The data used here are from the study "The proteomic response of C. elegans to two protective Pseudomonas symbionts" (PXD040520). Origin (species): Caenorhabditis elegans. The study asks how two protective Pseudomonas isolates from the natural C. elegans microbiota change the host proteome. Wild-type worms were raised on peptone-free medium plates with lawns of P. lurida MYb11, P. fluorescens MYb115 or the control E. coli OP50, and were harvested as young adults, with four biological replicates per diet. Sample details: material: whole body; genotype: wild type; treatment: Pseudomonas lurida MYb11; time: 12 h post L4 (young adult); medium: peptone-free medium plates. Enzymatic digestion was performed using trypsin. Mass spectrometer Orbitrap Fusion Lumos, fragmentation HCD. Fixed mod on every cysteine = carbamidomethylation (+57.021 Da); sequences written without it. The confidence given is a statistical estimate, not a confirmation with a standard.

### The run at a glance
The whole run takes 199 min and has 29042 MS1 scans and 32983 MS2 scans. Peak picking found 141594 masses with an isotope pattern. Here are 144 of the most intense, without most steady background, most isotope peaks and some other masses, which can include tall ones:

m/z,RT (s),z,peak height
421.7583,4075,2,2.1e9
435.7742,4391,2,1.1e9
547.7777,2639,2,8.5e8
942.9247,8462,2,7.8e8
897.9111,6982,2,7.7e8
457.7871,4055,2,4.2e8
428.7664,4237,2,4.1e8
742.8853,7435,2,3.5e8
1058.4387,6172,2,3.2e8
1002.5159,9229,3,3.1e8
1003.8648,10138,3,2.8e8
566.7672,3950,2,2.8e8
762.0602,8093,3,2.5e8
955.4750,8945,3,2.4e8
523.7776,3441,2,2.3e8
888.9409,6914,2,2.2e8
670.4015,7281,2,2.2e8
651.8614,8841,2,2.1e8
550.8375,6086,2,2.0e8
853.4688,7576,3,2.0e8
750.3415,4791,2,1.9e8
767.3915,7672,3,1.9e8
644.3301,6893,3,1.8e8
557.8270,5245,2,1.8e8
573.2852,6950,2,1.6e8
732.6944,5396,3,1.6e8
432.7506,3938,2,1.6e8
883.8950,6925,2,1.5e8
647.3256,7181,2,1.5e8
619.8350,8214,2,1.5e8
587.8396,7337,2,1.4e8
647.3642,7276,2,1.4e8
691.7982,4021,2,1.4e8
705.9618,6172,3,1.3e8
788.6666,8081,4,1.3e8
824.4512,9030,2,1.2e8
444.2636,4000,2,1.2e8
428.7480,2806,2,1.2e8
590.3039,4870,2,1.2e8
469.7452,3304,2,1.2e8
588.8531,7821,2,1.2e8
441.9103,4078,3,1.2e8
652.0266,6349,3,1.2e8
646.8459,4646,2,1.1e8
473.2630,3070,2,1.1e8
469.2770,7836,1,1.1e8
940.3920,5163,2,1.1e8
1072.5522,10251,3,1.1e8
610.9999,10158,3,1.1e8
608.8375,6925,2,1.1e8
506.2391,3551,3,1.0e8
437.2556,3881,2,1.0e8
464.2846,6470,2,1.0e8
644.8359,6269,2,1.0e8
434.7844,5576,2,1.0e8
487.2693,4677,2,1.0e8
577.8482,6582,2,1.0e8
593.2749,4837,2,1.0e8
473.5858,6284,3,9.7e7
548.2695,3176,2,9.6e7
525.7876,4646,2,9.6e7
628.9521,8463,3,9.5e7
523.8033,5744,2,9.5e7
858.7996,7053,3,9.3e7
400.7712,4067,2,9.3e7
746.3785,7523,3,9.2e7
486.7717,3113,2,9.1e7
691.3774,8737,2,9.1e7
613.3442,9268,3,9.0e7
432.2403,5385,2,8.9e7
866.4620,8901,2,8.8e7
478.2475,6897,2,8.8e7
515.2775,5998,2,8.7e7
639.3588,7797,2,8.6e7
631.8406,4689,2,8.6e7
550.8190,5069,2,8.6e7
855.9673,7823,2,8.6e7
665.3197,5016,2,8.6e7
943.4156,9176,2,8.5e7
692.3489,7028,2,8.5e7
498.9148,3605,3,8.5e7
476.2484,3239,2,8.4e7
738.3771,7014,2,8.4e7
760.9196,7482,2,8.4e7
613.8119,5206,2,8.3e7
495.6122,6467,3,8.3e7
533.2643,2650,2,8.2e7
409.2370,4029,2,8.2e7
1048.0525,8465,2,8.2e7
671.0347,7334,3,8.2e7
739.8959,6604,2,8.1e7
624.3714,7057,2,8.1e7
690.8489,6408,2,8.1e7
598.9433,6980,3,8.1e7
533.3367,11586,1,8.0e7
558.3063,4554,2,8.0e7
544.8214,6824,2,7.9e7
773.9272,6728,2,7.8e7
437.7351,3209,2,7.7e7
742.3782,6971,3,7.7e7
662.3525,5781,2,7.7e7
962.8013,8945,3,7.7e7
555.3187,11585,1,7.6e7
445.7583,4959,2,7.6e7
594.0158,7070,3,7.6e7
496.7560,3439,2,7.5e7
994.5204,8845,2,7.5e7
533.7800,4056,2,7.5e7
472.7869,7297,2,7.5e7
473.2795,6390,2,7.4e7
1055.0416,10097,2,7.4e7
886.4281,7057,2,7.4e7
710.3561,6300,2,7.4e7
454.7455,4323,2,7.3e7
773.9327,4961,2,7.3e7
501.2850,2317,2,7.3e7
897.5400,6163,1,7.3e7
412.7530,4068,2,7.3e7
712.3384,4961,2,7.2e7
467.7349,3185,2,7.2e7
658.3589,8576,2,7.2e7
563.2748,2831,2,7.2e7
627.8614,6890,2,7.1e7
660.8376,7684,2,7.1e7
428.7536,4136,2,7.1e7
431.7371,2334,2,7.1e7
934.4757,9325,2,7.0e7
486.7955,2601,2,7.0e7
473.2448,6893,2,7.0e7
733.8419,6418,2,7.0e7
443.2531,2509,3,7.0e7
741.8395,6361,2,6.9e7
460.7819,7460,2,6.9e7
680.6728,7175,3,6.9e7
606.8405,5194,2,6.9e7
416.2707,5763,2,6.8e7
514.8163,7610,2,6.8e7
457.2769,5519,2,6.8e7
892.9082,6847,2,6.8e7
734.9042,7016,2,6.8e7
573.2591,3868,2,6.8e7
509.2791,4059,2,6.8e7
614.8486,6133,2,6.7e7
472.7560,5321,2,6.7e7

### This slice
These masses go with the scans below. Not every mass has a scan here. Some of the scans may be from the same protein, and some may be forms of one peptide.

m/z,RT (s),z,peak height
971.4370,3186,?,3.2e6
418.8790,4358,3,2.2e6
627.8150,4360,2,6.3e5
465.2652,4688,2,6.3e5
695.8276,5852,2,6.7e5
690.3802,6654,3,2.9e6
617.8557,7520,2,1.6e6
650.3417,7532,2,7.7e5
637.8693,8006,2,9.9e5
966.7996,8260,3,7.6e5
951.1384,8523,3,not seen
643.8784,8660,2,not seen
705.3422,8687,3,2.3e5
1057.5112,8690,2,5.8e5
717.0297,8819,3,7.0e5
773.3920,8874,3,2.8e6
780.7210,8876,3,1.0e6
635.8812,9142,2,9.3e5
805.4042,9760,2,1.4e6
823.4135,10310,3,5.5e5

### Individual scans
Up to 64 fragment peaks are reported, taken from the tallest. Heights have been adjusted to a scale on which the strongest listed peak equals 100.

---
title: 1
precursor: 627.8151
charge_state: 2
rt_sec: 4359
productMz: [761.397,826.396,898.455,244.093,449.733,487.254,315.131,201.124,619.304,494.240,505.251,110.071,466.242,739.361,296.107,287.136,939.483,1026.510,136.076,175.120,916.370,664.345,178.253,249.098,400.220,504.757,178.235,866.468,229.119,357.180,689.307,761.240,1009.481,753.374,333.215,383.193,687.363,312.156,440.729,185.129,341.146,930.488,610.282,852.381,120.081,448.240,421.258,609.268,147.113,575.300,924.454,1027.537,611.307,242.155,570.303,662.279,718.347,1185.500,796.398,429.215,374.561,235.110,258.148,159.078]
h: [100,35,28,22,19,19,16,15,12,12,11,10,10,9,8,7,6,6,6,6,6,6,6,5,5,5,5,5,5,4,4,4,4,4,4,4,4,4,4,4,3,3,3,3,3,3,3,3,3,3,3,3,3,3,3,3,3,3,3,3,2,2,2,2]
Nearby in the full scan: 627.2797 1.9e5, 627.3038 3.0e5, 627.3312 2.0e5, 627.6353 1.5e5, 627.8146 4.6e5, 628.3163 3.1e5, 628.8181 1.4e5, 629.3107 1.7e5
Sequences that fit:
  DLQHPNEFVR (secure)
Protein: Coatomer subunit beta (copb-1, Q9TYL9)
Fragment ions: {"imm(H)": 110.071, "imm(F)": 120.081, "y1": 175.120, "a2": 201.124, "b2": 229.119, "int(PNE)": 341.146, "b3": 357.180, "y3": 421.258, "y7-H2O(2+)": 440.729, "y7(2+)": 449.733, "a4": 466.242, "b4": 494.240, "y8-H2O(2+)": 504.757, "y8-NH3(2+)": 505.251, "y9(2+)": 570.303, "parent-NH3(2+)": 619.304, "y5": 664.345, "y6": 761.397, "y7": 898.455, "y8-NH3": 1009.481, "y8": 1026.510}
Probable co-eluting peptide: AGDAISGAYDSVK (2+, m/z 627.30): y1 147.113, b3 244.093, b4 315.131, y3 333.215, y4 448.240, y5 611.307, y7 739.361, y8 826.396, y9 939.483

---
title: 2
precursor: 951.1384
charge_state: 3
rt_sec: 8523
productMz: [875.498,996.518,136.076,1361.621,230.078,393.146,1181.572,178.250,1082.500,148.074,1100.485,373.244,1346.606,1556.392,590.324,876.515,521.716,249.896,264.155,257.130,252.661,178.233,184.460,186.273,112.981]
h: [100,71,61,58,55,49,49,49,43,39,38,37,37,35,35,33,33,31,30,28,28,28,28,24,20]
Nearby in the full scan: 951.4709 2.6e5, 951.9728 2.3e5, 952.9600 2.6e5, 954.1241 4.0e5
Sequences that fit:
  MTDGTPTHAGIVVYSMTDVPLGFGVSAK (uncertain)
Protein: 60S ribosome subunit biogenesis protein NIP7 homolog (C43E11.9, P91154), if the peptide is right
Fragment ions: {"imm(Y)": 136.076, "y6-H2O": 590.324, "y9": 875.498, "b11": 1082.500, "b12": 1181.572}

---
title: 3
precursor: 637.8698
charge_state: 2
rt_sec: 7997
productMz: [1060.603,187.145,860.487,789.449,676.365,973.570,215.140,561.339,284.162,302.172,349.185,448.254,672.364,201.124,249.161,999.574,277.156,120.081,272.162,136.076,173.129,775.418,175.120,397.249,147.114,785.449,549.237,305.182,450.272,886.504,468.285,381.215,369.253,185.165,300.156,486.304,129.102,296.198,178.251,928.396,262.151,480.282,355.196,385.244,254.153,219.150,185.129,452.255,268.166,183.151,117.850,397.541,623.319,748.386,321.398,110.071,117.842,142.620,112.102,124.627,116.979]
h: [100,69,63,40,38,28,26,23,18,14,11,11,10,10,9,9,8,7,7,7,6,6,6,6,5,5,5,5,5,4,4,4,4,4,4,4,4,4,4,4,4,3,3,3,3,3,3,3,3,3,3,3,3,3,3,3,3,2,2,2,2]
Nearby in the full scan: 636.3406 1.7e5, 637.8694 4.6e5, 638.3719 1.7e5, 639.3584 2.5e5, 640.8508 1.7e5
Sequences that fit:
  TLSLALDLVSSR (secure)
Protein: Coatomer subunit beta (copb-1, Q9TYL9)
Fragment ions: {"int(LS-CO)": 173.129, "y1": 175.120, "int(LA)": 185.129, "a2": 187.145, "int(LS)": 201.124, "b2": 215.140, "int(SLA-H2O)": 254.153, "y2": 262.151, "int(SLA)": 272.162, "b3-H2O": 284.162, "int(ALD)": 300.156, "b3": 302.172, "y3": 349.185, "int(LSLA)": 385.244, "b4-H2O": 397.249, "y4": 448.254, "b5-H2O": 468.285, "y5": 561.339, "y6": 676.365, "y7": 789.449, "y8": 860.487, "y9": 973.570, "y10": 1060.603}

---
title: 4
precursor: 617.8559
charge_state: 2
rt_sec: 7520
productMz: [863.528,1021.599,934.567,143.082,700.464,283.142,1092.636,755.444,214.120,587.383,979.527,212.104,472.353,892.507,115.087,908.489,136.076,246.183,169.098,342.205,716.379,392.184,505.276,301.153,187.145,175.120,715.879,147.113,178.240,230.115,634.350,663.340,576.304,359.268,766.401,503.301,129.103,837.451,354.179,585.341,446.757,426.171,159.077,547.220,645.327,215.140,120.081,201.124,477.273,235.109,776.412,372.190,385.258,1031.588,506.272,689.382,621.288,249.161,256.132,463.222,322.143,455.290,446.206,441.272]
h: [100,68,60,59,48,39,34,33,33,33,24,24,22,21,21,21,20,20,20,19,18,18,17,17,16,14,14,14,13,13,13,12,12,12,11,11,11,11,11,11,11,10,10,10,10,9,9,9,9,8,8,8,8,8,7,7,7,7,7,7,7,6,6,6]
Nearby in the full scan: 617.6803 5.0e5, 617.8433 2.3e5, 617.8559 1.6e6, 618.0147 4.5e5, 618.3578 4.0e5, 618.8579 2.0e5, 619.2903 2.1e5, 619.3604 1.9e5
Sequences that fit:
  AAASAYIDLIVK (secure)
Protein: Coatomer subunit beta (copb-1, Q9TYL9)
Fragment ions: {"a2": 115.087, "y1-H2O": 129.103, "imm(Y)": 136.076, "b2": 143.082, "y1": 147.113, "int(AS)": 159.077, "int(AAS-H2O)": 212.104, "b3": 214.120, "int(AAS)": 230.115, "int(AY)": 235.109, "y2": 246.183, "b4-H2O": 283.142, "b4": 301.153, "int(SAY)": 322.143, "int(IDL)": 342.205, "b5-H2O": 354.179, "y3": 359.268, "b5": 372.190, "int(YID)": 392.184, "int(DLIV)": 441.272, "int(IDLI)": 455.290, "int(AYID)": 463.222, "y4": 472.353, "y5": 587.383, "y6": 700.464, "y7": 863.528, "y8": 934.567, "y9": 1021.599, "y10": 1092.636}

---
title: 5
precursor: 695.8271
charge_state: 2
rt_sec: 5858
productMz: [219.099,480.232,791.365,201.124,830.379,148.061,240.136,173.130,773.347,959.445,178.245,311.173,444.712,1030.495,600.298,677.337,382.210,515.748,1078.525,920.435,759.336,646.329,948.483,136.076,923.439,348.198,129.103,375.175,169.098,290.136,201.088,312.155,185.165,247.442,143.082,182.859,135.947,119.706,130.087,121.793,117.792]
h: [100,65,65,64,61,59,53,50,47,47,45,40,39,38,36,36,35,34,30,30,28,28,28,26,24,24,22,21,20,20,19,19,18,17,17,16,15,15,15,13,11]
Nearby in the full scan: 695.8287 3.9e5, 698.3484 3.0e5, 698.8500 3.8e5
Sequences that fit:
  TVFAEDGAPAAAAAE (secure)
Protein: Lupus La protein (ssb-1, O01806)
Fragment ions: {"int(AA)": 143.082, "y1": 148.061, "int(AP)": 169.098, "a2": 173.130, "y2-H2O": 201.088, "b2": 201.124, "y2": 219.099, "int(APA)": 240.136, "y3": 290.136, "int(APAA)": 311.173, "b3": 348.198, "int(PAAAA)": 382.210, "y7": 600.298, "b8-H2O": 773.347, "b8": 791.365, "b10": 959.445, "b11": 1030.495}

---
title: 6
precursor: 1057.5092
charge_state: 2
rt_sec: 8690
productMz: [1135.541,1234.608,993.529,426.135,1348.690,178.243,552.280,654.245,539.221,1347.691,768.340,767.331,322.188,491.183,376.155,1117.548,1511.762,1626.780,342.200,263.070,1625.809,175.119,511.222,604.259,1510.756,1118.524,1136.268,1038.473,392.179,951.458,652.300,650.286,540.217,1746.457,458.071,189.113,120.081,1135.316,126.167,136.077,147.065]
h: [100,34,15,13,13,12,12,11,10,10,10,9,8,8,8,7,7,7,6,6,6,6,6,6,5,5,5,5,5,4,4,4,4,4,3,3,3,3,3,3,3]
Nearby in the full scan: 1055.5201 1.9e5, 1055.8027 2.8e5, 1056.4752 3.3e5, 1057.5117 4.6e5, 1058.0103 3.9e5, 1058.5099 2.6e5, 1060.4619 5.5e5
Sequences that fit:
  IDIM[+15.9949]DYIVPGNVTDTEFR (secure)
Protein: Coatomer subunit beta (copb-1, Q9TYL9)
Fragment ions: {"imm(F)": 120.081, "imm(Y)": 136.077, "y1": 175.119, "int(M[+15.9949]D)": 263.070, "y2": 322.188, "b3": 342.200, "int(DIM[+15.9949])": 376.155, "int(DYI)": 392.179, "int(M[+15.9949]DY)": 426.135, "int(DIM[+15.9949]D)": 491.183, "int(IM[+15.9949]DY)": 539.221, "y4": 552.280, "b5": 604.259, "y5-NH3": 650.286, "b6": 767.331, "y9": 1038.473, "y10-NH3": 1118.524, "y10": 1135.541, "y11": 1234.608, "y12": 1347.691, "y12+i": 1348.690, "y13": 1510.756, "y13+i": 1511.762}

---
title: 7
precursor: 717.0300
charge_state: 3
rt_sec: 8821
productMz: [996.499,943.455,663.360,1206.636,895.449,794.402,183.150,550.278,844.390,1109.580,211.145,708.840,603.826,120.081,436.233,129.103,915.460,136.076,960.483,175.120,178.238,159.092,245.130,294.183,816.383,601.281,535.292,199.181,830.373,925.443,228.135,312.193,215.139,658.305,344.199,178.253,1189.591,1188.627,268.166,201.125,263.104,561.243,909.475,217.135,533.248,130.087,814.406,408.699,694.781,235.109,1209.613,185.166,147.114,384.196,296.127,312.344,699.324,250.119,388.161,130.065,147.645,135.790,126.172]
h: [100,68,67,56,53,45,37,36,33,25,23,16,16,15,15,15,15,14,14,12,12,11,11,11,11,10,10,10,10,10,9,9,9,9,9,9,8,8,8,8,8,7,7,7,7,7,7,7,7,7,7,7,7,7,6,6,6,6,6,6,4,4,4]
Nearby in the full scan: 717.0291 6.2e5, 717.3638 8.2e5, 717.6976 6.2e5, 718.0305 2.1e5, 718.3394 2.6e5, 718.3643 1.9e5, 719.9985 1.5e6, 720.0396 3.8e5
Sequences that fit:
  LKEDDGWVPITTMLNFNR (secure)
Protein: Lupus La protein (ssb-1, O01806)
Fragment ions: {"imm(F)": 120.081, "imm(W)": 159.092, "y1": 175.120, "int(PI-CO)": 183.150, "int(PI)": 211.145, "int(IT)": 215.139, "int(LN)": 228.135, "int(PIT-H2O)": 294.183, "int(PIT)": 312.193, "y3": 436.233, "y4-NH3": 533.248, "y4": 550.278, "b5": 601.281, "y10(2+)": 603.826, "b6": 658.305, "y5": 663.360, "y6": 794.402, "b7": 844.390, "y7": 895.449, "a8": 915.460, "b8-H2O": 925.443, "b8": 943.455, "y8": 996.499, "y9": 1109.580, "y10-H2O": 1188.627, "y10": 1206.636}

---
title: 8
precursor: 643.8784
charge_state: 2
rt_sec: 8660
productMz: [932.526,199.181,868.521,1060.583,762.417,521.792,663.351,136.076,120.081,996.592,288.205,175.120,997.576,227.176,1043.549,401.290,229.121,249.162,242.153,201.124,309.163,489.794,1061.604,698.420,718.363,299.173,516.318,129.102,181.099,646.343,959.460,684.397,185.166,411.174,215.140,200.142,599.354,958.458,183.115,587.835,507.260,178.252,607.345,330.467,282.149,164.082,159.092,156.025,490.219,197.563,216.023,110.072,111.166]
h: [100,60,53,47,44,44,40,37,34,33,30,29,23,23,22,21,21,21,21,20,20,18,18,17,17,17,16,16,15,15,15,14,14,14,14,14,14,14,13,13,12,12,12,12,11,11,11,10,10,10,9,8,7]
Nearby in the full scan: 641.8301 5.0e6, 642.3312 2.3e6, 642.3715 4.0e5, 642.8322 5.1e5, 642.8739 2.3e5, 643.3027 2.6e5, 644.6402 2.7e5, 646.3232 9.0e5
Sequences that fit:
  ILQGLVM[+15.9949]DILR (secure)
Protein: Coatomer subunit beta (copb-1, Q9TYL9)
Fragment ions: {"y1": 175.120, "a2": 199.181, "int(DI-CO)": 201.124, "b2": 227.176, "int(DI)": 229.121, "int(LQ)": 242.153, "y2": 288.205, "int(LQG)": 299.173, "y3": 401.290, "y4": 516.318, "y9-H2O(2+)": 521.792, "y5-CH4SO": 599.354, "y5": 663.351, "y6-CH4SO": 698.420, "y6": 762.417, "y8": 932.526, "y9-CH4SO": 996.592, "y9-NH3": 1043.549, "y9": 1060.583}

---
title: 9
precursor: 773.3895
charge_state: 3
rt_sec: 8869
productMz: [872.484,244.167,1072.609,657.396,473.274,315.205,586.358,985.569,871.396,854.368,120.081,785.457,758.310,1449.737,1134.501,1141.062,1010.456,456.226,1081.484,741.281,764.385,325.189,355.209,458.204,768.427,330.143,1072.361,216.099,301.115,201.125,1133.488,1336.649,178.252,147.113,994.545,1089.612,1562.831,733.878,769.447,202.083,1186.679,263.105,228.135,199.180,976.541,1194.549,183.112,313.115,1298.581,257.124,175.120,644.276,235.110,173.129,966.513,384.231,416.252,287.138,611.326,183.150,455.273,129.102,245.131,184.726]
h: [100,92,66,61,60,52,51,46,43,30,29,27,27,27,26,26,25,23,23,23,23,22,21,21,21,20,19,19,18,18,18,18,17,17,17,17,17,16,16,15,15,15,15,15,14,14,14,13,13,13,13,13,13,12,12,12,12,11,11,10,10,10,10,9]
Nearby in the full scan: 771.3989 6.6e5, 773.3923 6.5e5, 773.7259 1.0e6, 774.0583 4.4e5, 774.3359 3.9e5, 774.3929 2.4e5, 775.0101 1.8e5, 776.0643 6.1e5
Sequences that fit:
  SNQQGENLFDLSLSQALGTAPK (secure)
Protein: Coatomer subunit beta (copb-1, Q9TYL9)
Fragment ions: {"imm(F)": 120.081, "y1-H2O": 129.102, "y1": 147.113, "int(LS-CO)": 173.129, "int(LS-H2O)": 183.112, "int(LS)": 201.125, "b2": 202.083, "int(SQ)": 216.099, "y5-H2O(2+)": 228.135, "int(FD-CO)": 235.110, "y2": 244.167, "int(QQ)": 257.124, "int(FD)": 263.105, "int(SQA)": 287.138, "int(GEN)": 301.115, "b3-NH3": 313.115, "y3": 315.205, "b3": 330.143, "y8-H2O(2+)": 384.231, "y4": 416.252, "b4": 458.204, "y5": 473.274, "y6": 586.358, "y7": 657.396, "b7-NH3": 741.281, "b7": 758.310, "y8-NH3": 768.427, "y8": 785.457, "b8-NH3": 854.368, "b8": 871.396, "y9": 872.484, "y10": 985.569, "y11": 1072.609, "b10": 1133.488}

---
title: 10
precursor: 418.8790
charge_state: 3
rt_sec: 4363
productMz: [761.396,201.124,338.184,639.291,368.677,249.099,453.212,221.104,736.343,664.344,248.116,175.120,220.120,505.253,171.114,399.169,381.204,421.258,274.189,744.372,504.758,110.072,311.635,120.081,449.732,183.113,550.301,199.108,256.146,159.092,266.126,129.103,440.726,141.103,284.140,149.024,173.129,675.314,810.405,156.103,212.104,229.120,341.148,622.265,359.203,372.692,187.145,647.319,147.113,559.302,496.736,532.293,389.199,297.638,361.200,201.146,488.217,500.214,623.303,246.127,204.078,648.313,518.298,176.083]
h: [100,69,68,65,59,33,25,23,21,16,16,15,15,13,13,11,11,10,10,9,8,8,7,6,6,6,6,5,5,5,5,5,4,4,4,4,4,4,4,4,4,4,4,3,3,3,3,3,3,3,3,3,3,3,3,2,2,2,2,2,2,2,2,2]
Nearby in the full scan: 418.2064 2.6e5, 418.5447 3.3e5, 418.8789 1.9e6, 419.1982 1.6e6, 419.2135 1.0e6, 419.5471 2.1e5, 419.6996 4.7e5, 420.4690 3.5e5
The same neutral mass as scan 1, in a different charge state and at about the same time. Recurring here: that scan's b2, y1, y3, y5, y6 and y7(2+).
Sequences that fit:
  DLQHPNEFVR (secure)
Protein: Coatomer subunit beta (copb-1, Q9TYL9)
Fragment ions: {"imm(H)": 110.072, "imm(F)": 120.081, "y1": 175.120, "a2": 201.124, "b2": 229.120, "y2": 274.189, "int(PNE)": 341.148, "y6-NH3(2+)": 372.692, "y6(2+)": 381.204, "y3": 421.258, "y7-H2O(2+)": 440.726, "y7(2+)": 449.732, "int(PNEF)": 488.217, "y8-H2O(2+)": 504.758, "y8-NH3(2+)": 505.253, "y4-H2O": 532.293, "y4": 550.301, "y5-NH3": 647.319, "y5": 664.344, "y6-NH3": 744.372, "y6": 761.396}

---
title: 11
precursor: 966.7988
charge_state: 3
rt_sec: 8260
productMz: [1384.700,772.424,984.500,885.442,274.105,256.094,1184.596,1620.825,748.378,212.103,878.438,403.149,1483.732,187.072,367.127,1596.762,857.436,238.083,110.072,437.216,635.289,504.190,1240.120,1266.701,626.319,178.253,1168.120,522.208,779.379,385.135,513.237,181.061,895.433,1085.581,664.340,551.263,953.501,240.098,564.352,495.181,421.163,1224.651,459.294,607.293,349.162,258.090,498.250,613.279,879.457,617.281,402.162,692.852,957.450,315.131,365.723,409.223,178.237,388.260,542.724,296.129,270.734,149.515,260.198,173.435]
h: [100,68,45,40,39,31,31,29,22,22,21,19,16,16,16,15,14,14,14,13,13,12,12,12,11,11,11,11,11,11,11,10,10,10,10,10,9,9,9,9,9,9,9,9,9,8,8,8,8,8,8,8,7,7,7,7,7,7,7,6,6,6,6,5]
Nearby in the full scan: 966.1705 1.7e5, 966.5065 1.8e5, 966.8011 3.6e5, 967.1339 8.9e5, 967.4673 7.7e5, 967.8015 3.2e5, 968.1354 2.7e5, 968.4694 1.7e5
Sequences that fit:
  [+42.0106]-SSGEQPCYTLIHVPSDAELPSEAQLK (probable)
Protein: Coatomer subunit beta (copb-1, Q9TYL9)
Fragment ions: {"imm(H)": 110.072, "int(GE)": 187.072, "b3-H2O": 256.094, "int(PC)": 258.090, "y2": 260.198, "b3": 274.105, "int(GEQ)": 315.131, "b4-H2O": 385.135, "y3": 388.260, "int(SGEQ)": 402.162, "b4": 403.149, "y4": 459.294, "int(PSEAQL)": 626.319, "int(PCYTL)": 635.289, "y13(2+)": 692.852, "int(PCYTLI)": 748.378, "y7": 772.424, "y10": 1085.581, "y21(2+)": 1184.596, "y22-NH3(2+)": 1240.120, "y13": 1384.700, "y15": 1620.825}

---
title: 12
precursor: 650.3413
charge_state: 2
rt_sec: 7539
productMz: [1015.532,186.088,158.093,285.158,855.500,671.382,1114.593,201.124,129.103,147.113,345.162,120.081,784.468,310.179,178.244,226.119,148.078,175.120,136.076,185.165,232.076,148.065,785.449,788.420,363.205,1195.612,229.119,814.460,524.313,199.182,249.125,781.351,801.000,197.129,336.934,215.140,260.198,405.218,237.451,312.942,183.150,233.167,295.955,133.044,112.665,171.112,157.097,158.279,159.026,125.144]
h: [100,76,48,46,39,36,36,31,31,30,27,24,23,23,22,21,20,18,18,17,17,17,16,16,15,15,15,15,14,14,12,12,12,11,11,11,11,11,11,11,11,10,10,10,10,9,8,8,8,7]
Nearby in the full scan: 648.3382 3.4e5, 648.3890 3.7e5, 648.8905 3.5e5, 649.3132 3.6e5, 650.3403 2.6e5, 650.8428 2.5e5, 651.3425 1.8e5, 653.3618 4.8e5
Sequences that fit:
  NAVCAIFTIYK (secure)
Protein: Coatomer subunit beta (copb-1, Q9TYL9)
Fragment ions: {"imm(F)": 120.081, "y1-H2O": 129.103, "imm(C(cam))": 133.044, "imm(Y)": 136.076, "y1": 147.113, "a2": 158.093, "int(AV)": 171.112, "b2": 186.088, "int(TI-H2O)": 197.129, "int(TI)": 215.140, "int(CA)": 232.076, "int(FT)": 249.125, "b3": 285.158, "y2": 310.179, "int(CAI)": 345.162, "y4": 524.313, "y5": 671.382, "y6": 784.468, "y7": 855.500, "y8": 1015.532, "y9": 1114.593}

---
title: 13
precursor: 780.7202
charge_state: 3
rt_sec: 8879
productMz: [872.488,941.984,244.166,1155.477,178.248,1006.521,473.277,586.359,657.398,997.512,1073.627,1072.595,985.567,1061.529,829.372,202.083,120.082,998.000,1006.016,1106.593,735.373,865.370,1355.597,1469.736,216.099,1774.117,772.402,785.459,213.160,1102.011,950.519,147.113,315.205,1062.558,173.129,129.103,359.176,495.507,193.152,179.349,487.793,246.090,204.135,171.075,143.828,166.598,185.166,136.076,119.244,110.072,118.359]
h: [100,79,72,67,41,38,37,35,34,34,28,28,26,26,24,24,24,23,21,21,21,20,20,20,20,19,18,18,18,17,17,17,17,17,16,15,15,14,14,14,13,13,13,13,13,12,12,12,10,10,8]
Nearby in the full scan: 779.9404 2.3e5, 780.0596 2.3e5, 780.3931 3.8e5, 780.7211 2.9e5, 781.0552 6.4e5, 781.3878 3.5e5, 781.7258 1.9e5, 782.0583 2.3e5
Compared with scan 9, this peptide measures about 21.99 Da heavier. Shared peaks include that scan's y3, y5, y6, y7, y8, y9, y10 and y11. Moved by the same mass: scan 9's b10 to 1155.477.
Sequences that fit:
  SNQQGENLFDLSLSQALGTAPK and a sodium ion in place of a proton (+21.982 Da), position not fixed by the fragments (probable)
Protein: Coatomer subunit beta (copb-1, Q9TYL9)
Fragment ions: {"imm(F)": 120.082, "y1-H2O": 129.103, "y1": 147.113, "b2": 202.083, "int(SQ)": 216.099, "y2": 244.166, "y3": 315.205, "y5": 473.277, "y6": 586.359, "y7": 657.398, "y14(2+)": 735.373, "y8": 785.459, "y9": 872.488, "y18(2+)": 941.984, "y10": 985.567, "y19-NH3(2+)": 997.512, "y19(2+)": 1006.016, "y19(2+)+i": 1006.521, "y20-NH3(2+)": 1061.529, "y11": 1072.595, "b10": 1155.477, "b12": 1355.597}

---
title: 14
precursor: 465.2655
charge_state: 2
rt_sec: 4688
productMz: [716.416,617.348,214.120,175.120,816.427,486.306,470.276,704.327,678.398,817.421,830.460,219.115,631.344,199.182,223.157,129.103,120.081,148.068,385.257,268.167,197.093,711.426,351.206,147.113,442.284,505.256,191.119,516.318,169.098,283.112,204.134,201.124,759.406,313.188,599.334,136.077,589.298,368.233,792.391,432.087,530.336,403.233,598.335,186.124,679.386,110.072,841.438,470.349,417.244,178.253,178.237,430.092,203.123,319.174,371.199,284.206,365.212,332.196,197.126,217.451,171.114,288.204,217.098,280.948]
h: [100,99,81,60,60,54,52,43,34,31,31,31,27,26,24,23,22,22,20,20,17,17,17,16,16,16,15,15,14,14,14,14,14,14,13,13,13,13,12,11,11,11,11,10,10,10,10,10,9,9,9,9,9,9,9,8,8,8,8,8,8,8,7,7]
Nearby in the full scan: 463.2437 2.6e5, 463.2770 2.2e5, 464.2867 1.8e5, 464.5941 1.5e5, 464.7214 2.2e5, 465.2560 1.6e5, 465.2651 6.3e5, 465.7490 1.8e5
Sequences that fit:
  VNVMTPIR (secure)
Protein: Coatomer subunit beta (copb-1, Q9TYL9)
Fragment ions: {"y1": 175.120, "a2": 186.124, "b2-NH3": 197.093, "b2": 214.120, "y2": 288.204, "b3": 313.188, "y3-NH3": 368.233, "y3": 385.257, "y4": 486.306, "y5-H2O": 599.334, "y5": 617.348, "y6": 716.416, "y7": 830.460}

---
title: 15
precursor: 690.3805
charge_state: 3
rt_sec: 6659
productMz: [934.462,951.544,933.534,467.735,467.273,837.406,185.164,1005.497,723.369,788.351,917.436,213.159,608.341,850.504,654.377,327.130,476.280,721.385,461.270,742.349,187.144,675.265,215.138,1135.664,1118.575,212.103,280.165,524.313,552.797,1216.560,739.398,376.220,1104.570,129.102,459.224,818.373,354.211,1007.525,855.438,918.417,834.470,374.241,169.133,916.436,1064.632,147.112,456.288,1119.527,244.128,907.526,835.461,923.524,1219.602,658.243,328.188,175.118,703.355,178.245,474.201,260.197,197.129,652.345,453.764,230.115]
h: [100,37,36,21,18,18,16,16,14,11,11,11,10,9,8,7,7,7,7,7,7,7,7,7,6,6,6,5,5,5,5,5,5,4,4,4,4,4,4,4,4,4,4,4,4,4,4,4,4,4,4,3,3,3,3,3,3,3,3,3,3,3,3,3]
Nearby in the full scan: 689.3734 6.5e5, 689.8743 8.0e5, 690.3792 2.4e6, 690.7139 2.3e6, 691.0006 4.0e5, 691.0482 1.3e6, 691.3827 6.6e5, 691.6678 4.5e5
Sequences that fit:
  LVDKPTPVTLAPNDFSNIK (secure)
Protein: Coatomer subunit beta (copb-1, Q9TYL9)
Fragment ions: {"y1-H2O": 129.102, "y1": 147.112, "int(PV-CO)": 169.133, "a2": 185.164, "int(TL-CO)": 187.144, "int(PV)": 197.129, "int(PN)": 212.103, "b2": 213.159, "int(TL)": 215.138, "int(DK)": 244.128, "y2": 260.197, "int(PND)": 327.130, "b3": 328.188, "y3": 374.241, "b7(2+)": 376.220, "b4": 456.288, "y8-NH3(2+)": 459.224, "y4": 461.270, "b9-H2O(2+)": 467.273, "y8(2+)": 467.735, "int(PNDF)": 474.201, "b9(2+)": 476.280, "b10-NH3(2+)": 524.313, "y5": 608.341, "b6": 654.377, "y6": 723.369, "y7": 837.406, "b8": 850.504, "y8-H2O": 916.436, "y8-NH3": 917.436, "b9-H2O": 933.534, "y8": 934.462, "b9": 951.544, "y9": 1005.497, "b10": 1064.632, "y10": 1118.575, "b11": 1135.664}

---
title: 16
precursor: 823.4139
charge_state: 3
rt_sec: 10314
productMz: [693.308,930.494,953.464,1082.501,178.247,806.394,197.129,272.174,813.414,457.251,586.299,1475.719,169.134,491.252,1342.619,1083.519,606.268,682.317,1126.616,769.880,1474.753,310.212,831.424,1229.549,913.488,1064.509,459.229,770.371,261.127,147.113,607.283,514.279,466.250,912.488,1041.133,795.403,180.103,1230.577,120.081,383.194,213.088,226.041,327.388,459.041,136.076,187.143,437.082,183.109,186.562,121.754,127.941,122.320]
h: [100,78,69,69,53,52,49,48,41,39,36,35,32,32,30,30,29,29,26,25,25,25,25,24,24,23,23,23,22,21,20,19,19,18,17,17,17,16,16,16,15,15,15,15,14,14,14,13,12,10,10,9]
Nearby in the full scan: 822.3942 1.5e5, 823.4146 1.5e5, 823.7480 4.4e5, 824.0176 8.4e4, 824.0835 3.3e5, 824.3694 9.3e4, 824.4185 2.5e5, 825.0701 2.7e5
Sequences that fit:
  FPDVASTIVPVLM[+15.9949]EFLSDTNEK (secure)
Protein: Coatomer subunit beta (copb-1, Q9TYL9)
Fragment ions: {"imm(F)": 120.081, "y1": 147.113, "int(VP-CO)": 169.134, "int(VP)": 197.129, "int(PD)": 213.088, "int(LM[+15.9949])": 261.127, "int(IVP)": 310.212, "int(PDVA)": 383.194, "int(PVLM[+15.9949])": 457.251, "b4": 459.229, "y4": 491.252, "y5": 606.268, "y6": 693.308, "y13(2+)": 769.880, "y7": 806.394, "b8-H2O": 813.414, "b8": 831.424, "b9-H2O": 912.488, "b9": 930.494, "y8": 953.464, "y9-H2O": 1064.509, "y9": 1082.501, "b11": 1126.616, "y10": 1229.549, "y11": 1342.619, "y13-CH4SO": 1474.753}

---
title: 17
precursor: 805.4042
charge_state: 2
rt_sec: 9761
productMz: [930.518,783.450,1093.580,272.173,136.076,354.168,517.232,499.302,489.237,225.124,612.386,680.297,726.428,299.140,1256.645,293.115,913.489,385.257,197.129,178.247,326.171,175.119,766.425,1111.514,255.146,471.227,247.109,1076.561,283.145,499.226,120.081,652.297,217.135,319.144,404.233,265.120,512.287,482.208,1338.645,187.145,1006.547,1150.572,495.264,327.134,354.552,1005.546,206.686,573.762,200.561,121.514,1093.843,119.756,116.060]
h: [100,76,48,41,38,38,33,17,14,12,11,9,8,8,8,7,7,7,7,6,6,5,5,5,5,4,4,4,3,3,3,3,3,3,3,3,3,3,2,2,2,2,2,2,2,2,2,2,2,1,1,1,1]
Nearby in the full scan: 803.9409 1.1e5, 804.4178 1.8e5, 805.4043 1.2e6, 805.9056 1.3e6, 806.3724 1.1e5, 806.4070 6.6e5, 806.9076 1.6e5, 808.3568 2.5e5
Sequences that fit:
  [-17.0265]-QLEYYFGNINLPR (secure)
Protein: Lupus La protein (ssb-1, O01806)
Fragment ions: {"imm(F)": 120.081, "imm(Y)": 136.076, "y1": 175.119, "a2": 197.129, "b2": 225.124, "y2-NH3": 255.146, "int(EY-CO)": 265.120, "y2": 272.173, "int(EY)": 293.115, "int(YY-CO)": 299.140, "int(FGN)": 319.144, "a3": 326.171, "int(YY)": 327.134, "b3": 354.168, "y3": 385.257, "int(YFGN)": 482.208, "a4": 489.237, "b4-H2O": 499.226, "y4": 499.302, "b4": 517.232, "y5": 612.386, "a5": 652.297, "b5": 680.297, "y6": 726.428, "y7-NH3": 766.425, "y7": 783.450, "y8-NH3": 913.489, "y8": 930.518, "y9-NH3": 1076.561, "y9": 1093.580, "b9": 1111.514, "y10": 1256.645, "b11": 1338.645}

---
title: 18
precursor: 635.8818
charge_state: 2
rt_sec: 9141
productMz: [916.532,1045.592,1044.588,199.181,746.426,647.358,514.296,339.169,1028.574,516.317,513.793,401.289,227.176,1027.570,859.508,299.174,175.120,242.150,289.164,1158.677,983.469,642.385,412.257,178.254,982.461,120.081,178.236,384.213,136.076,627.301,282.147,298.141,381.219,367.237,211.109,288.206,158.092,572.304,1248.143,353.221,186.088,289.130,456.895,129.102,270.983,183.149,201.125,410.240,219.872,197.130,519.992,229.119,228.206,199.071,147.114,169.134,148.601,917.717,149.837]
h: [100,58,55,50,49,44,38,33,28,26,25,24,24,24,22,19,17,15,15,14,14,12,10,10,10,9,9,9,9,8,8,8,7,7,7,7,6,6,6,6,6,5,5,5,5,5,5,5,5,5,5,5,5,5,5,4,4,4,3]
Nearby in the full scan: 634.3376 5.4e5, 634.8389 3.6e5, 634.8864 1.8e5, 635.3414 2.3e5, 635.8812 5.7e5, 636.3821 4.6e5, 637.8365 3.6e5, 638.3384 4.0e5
Against scan 8, the neutral mass is about 15.99 Da lighter. Shared peaks include scan 8's b2, y1, y2, y3 and y4. Shifted by that mass: scan 8's y5 to 647.358, y6 to 746.426, y8 to 916.532, y9 to 1044.588.
Sequences that fit:
  ILQGLVMDILR (secure)
Protein: Coatomer subunit beta (copb-1, Q9TYL9)
Fragment ions: {"y1-NH3": 158.092, "y1": 175.120, "int(QG)": 186.088, "a2": 199.181, "int(DI-CO)": 201.125, "b2": 227.176, "int(DI)": 229.119, "int(LQ)": 242.150, "y2": 288.206, "int(LQG)": 299.174, "y3": 401.289, "b4": 412.257, "y9-H2O(2+)": 513.793, "y4": 516.317, "y5": 647.358, "y6": 746.426, "y7": 859.508, "y8": 916.532, "y9-NH3": 1027.570, "y9-NH3+i": 1028.574, "y9": 1044.588, "y9+i": 1045.592}

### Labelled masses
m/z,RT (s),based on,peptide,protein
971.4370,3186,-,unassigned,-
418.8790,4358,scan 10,DLQHPNEFVR,copb-1
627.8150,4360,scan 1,DLQHPNEFVR,copb-1
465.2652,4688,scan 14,VNVMTPIR,copb-1
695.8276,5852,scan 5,TVFAEDGAPAAAAAE,ssb-1
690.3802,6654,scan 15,LVDKPTPVTLAPNDFSNIK,copb-1
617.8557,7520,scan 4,AAASAYIDLIVK,copb-1
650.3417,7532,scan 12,NAVCAIFTIYK,copb-1
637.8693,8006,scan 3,TLSLALDLVSSR,copb-1
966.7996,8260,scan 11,[+42.0106]-SSGEQPCYTLIHVPSDAELPSEAQLK,copb-1
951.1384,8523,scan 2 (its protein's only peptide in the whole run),MTDGTPTHAGIVVYSMTDVPLGFGVSAK (uncertain),"C43E11.9, if the peptide is right (rests on one peptide)"
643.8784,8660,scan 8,ILQGLVM[+15.9949]DILR,copb-1
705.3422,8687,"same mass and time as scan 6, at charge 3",IDIM[+15.9949]DYIVPGNVTDTEFR,copb-1
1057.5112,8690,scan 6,IDIM[+15.9949]DYIVPGNVTDTEFR,copb-1
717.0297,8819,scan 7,LKEDDGWVPITTMLNFNR,ssb-1
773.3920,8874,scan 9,SNQQGENLFDLSLSQALGTAPK,copb-1
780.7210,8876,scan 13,"SNQQGENLFDLSLSQALGTAPK plus a sodium ion in place of a proton (+21.982 Da), site not determined",copb-1
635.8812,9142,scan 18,ILQGLVMDILR,copb-1
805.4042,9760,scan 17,[-17.0265]-QLEYYFGNINLPR,ssb-1
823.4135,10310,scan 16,FPDVASTIVPVLM[+15.9949]EFLSDTNEK,copb-1

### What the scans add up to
- Scans 1, 3, 4, 6, 8, 9, 10, 11, 12, 13, 14, 15, 16 and 18: 11 peptides of Coatomer subunit beta (copb-1, Q9TYL9). These scans cover residues 2-27, 109-118, 155-165, 281-292, 318-328, 341-352, 394-415, 690-711, 777-795, 833-850 and 862-869 of its 971 residues.
- Scans 5, 7 and 17: 3 peptides of Lupus La protein (ssb-1, O01806). These scans cover residues 19-31, 39-56 and 382-396 of its 396 residues.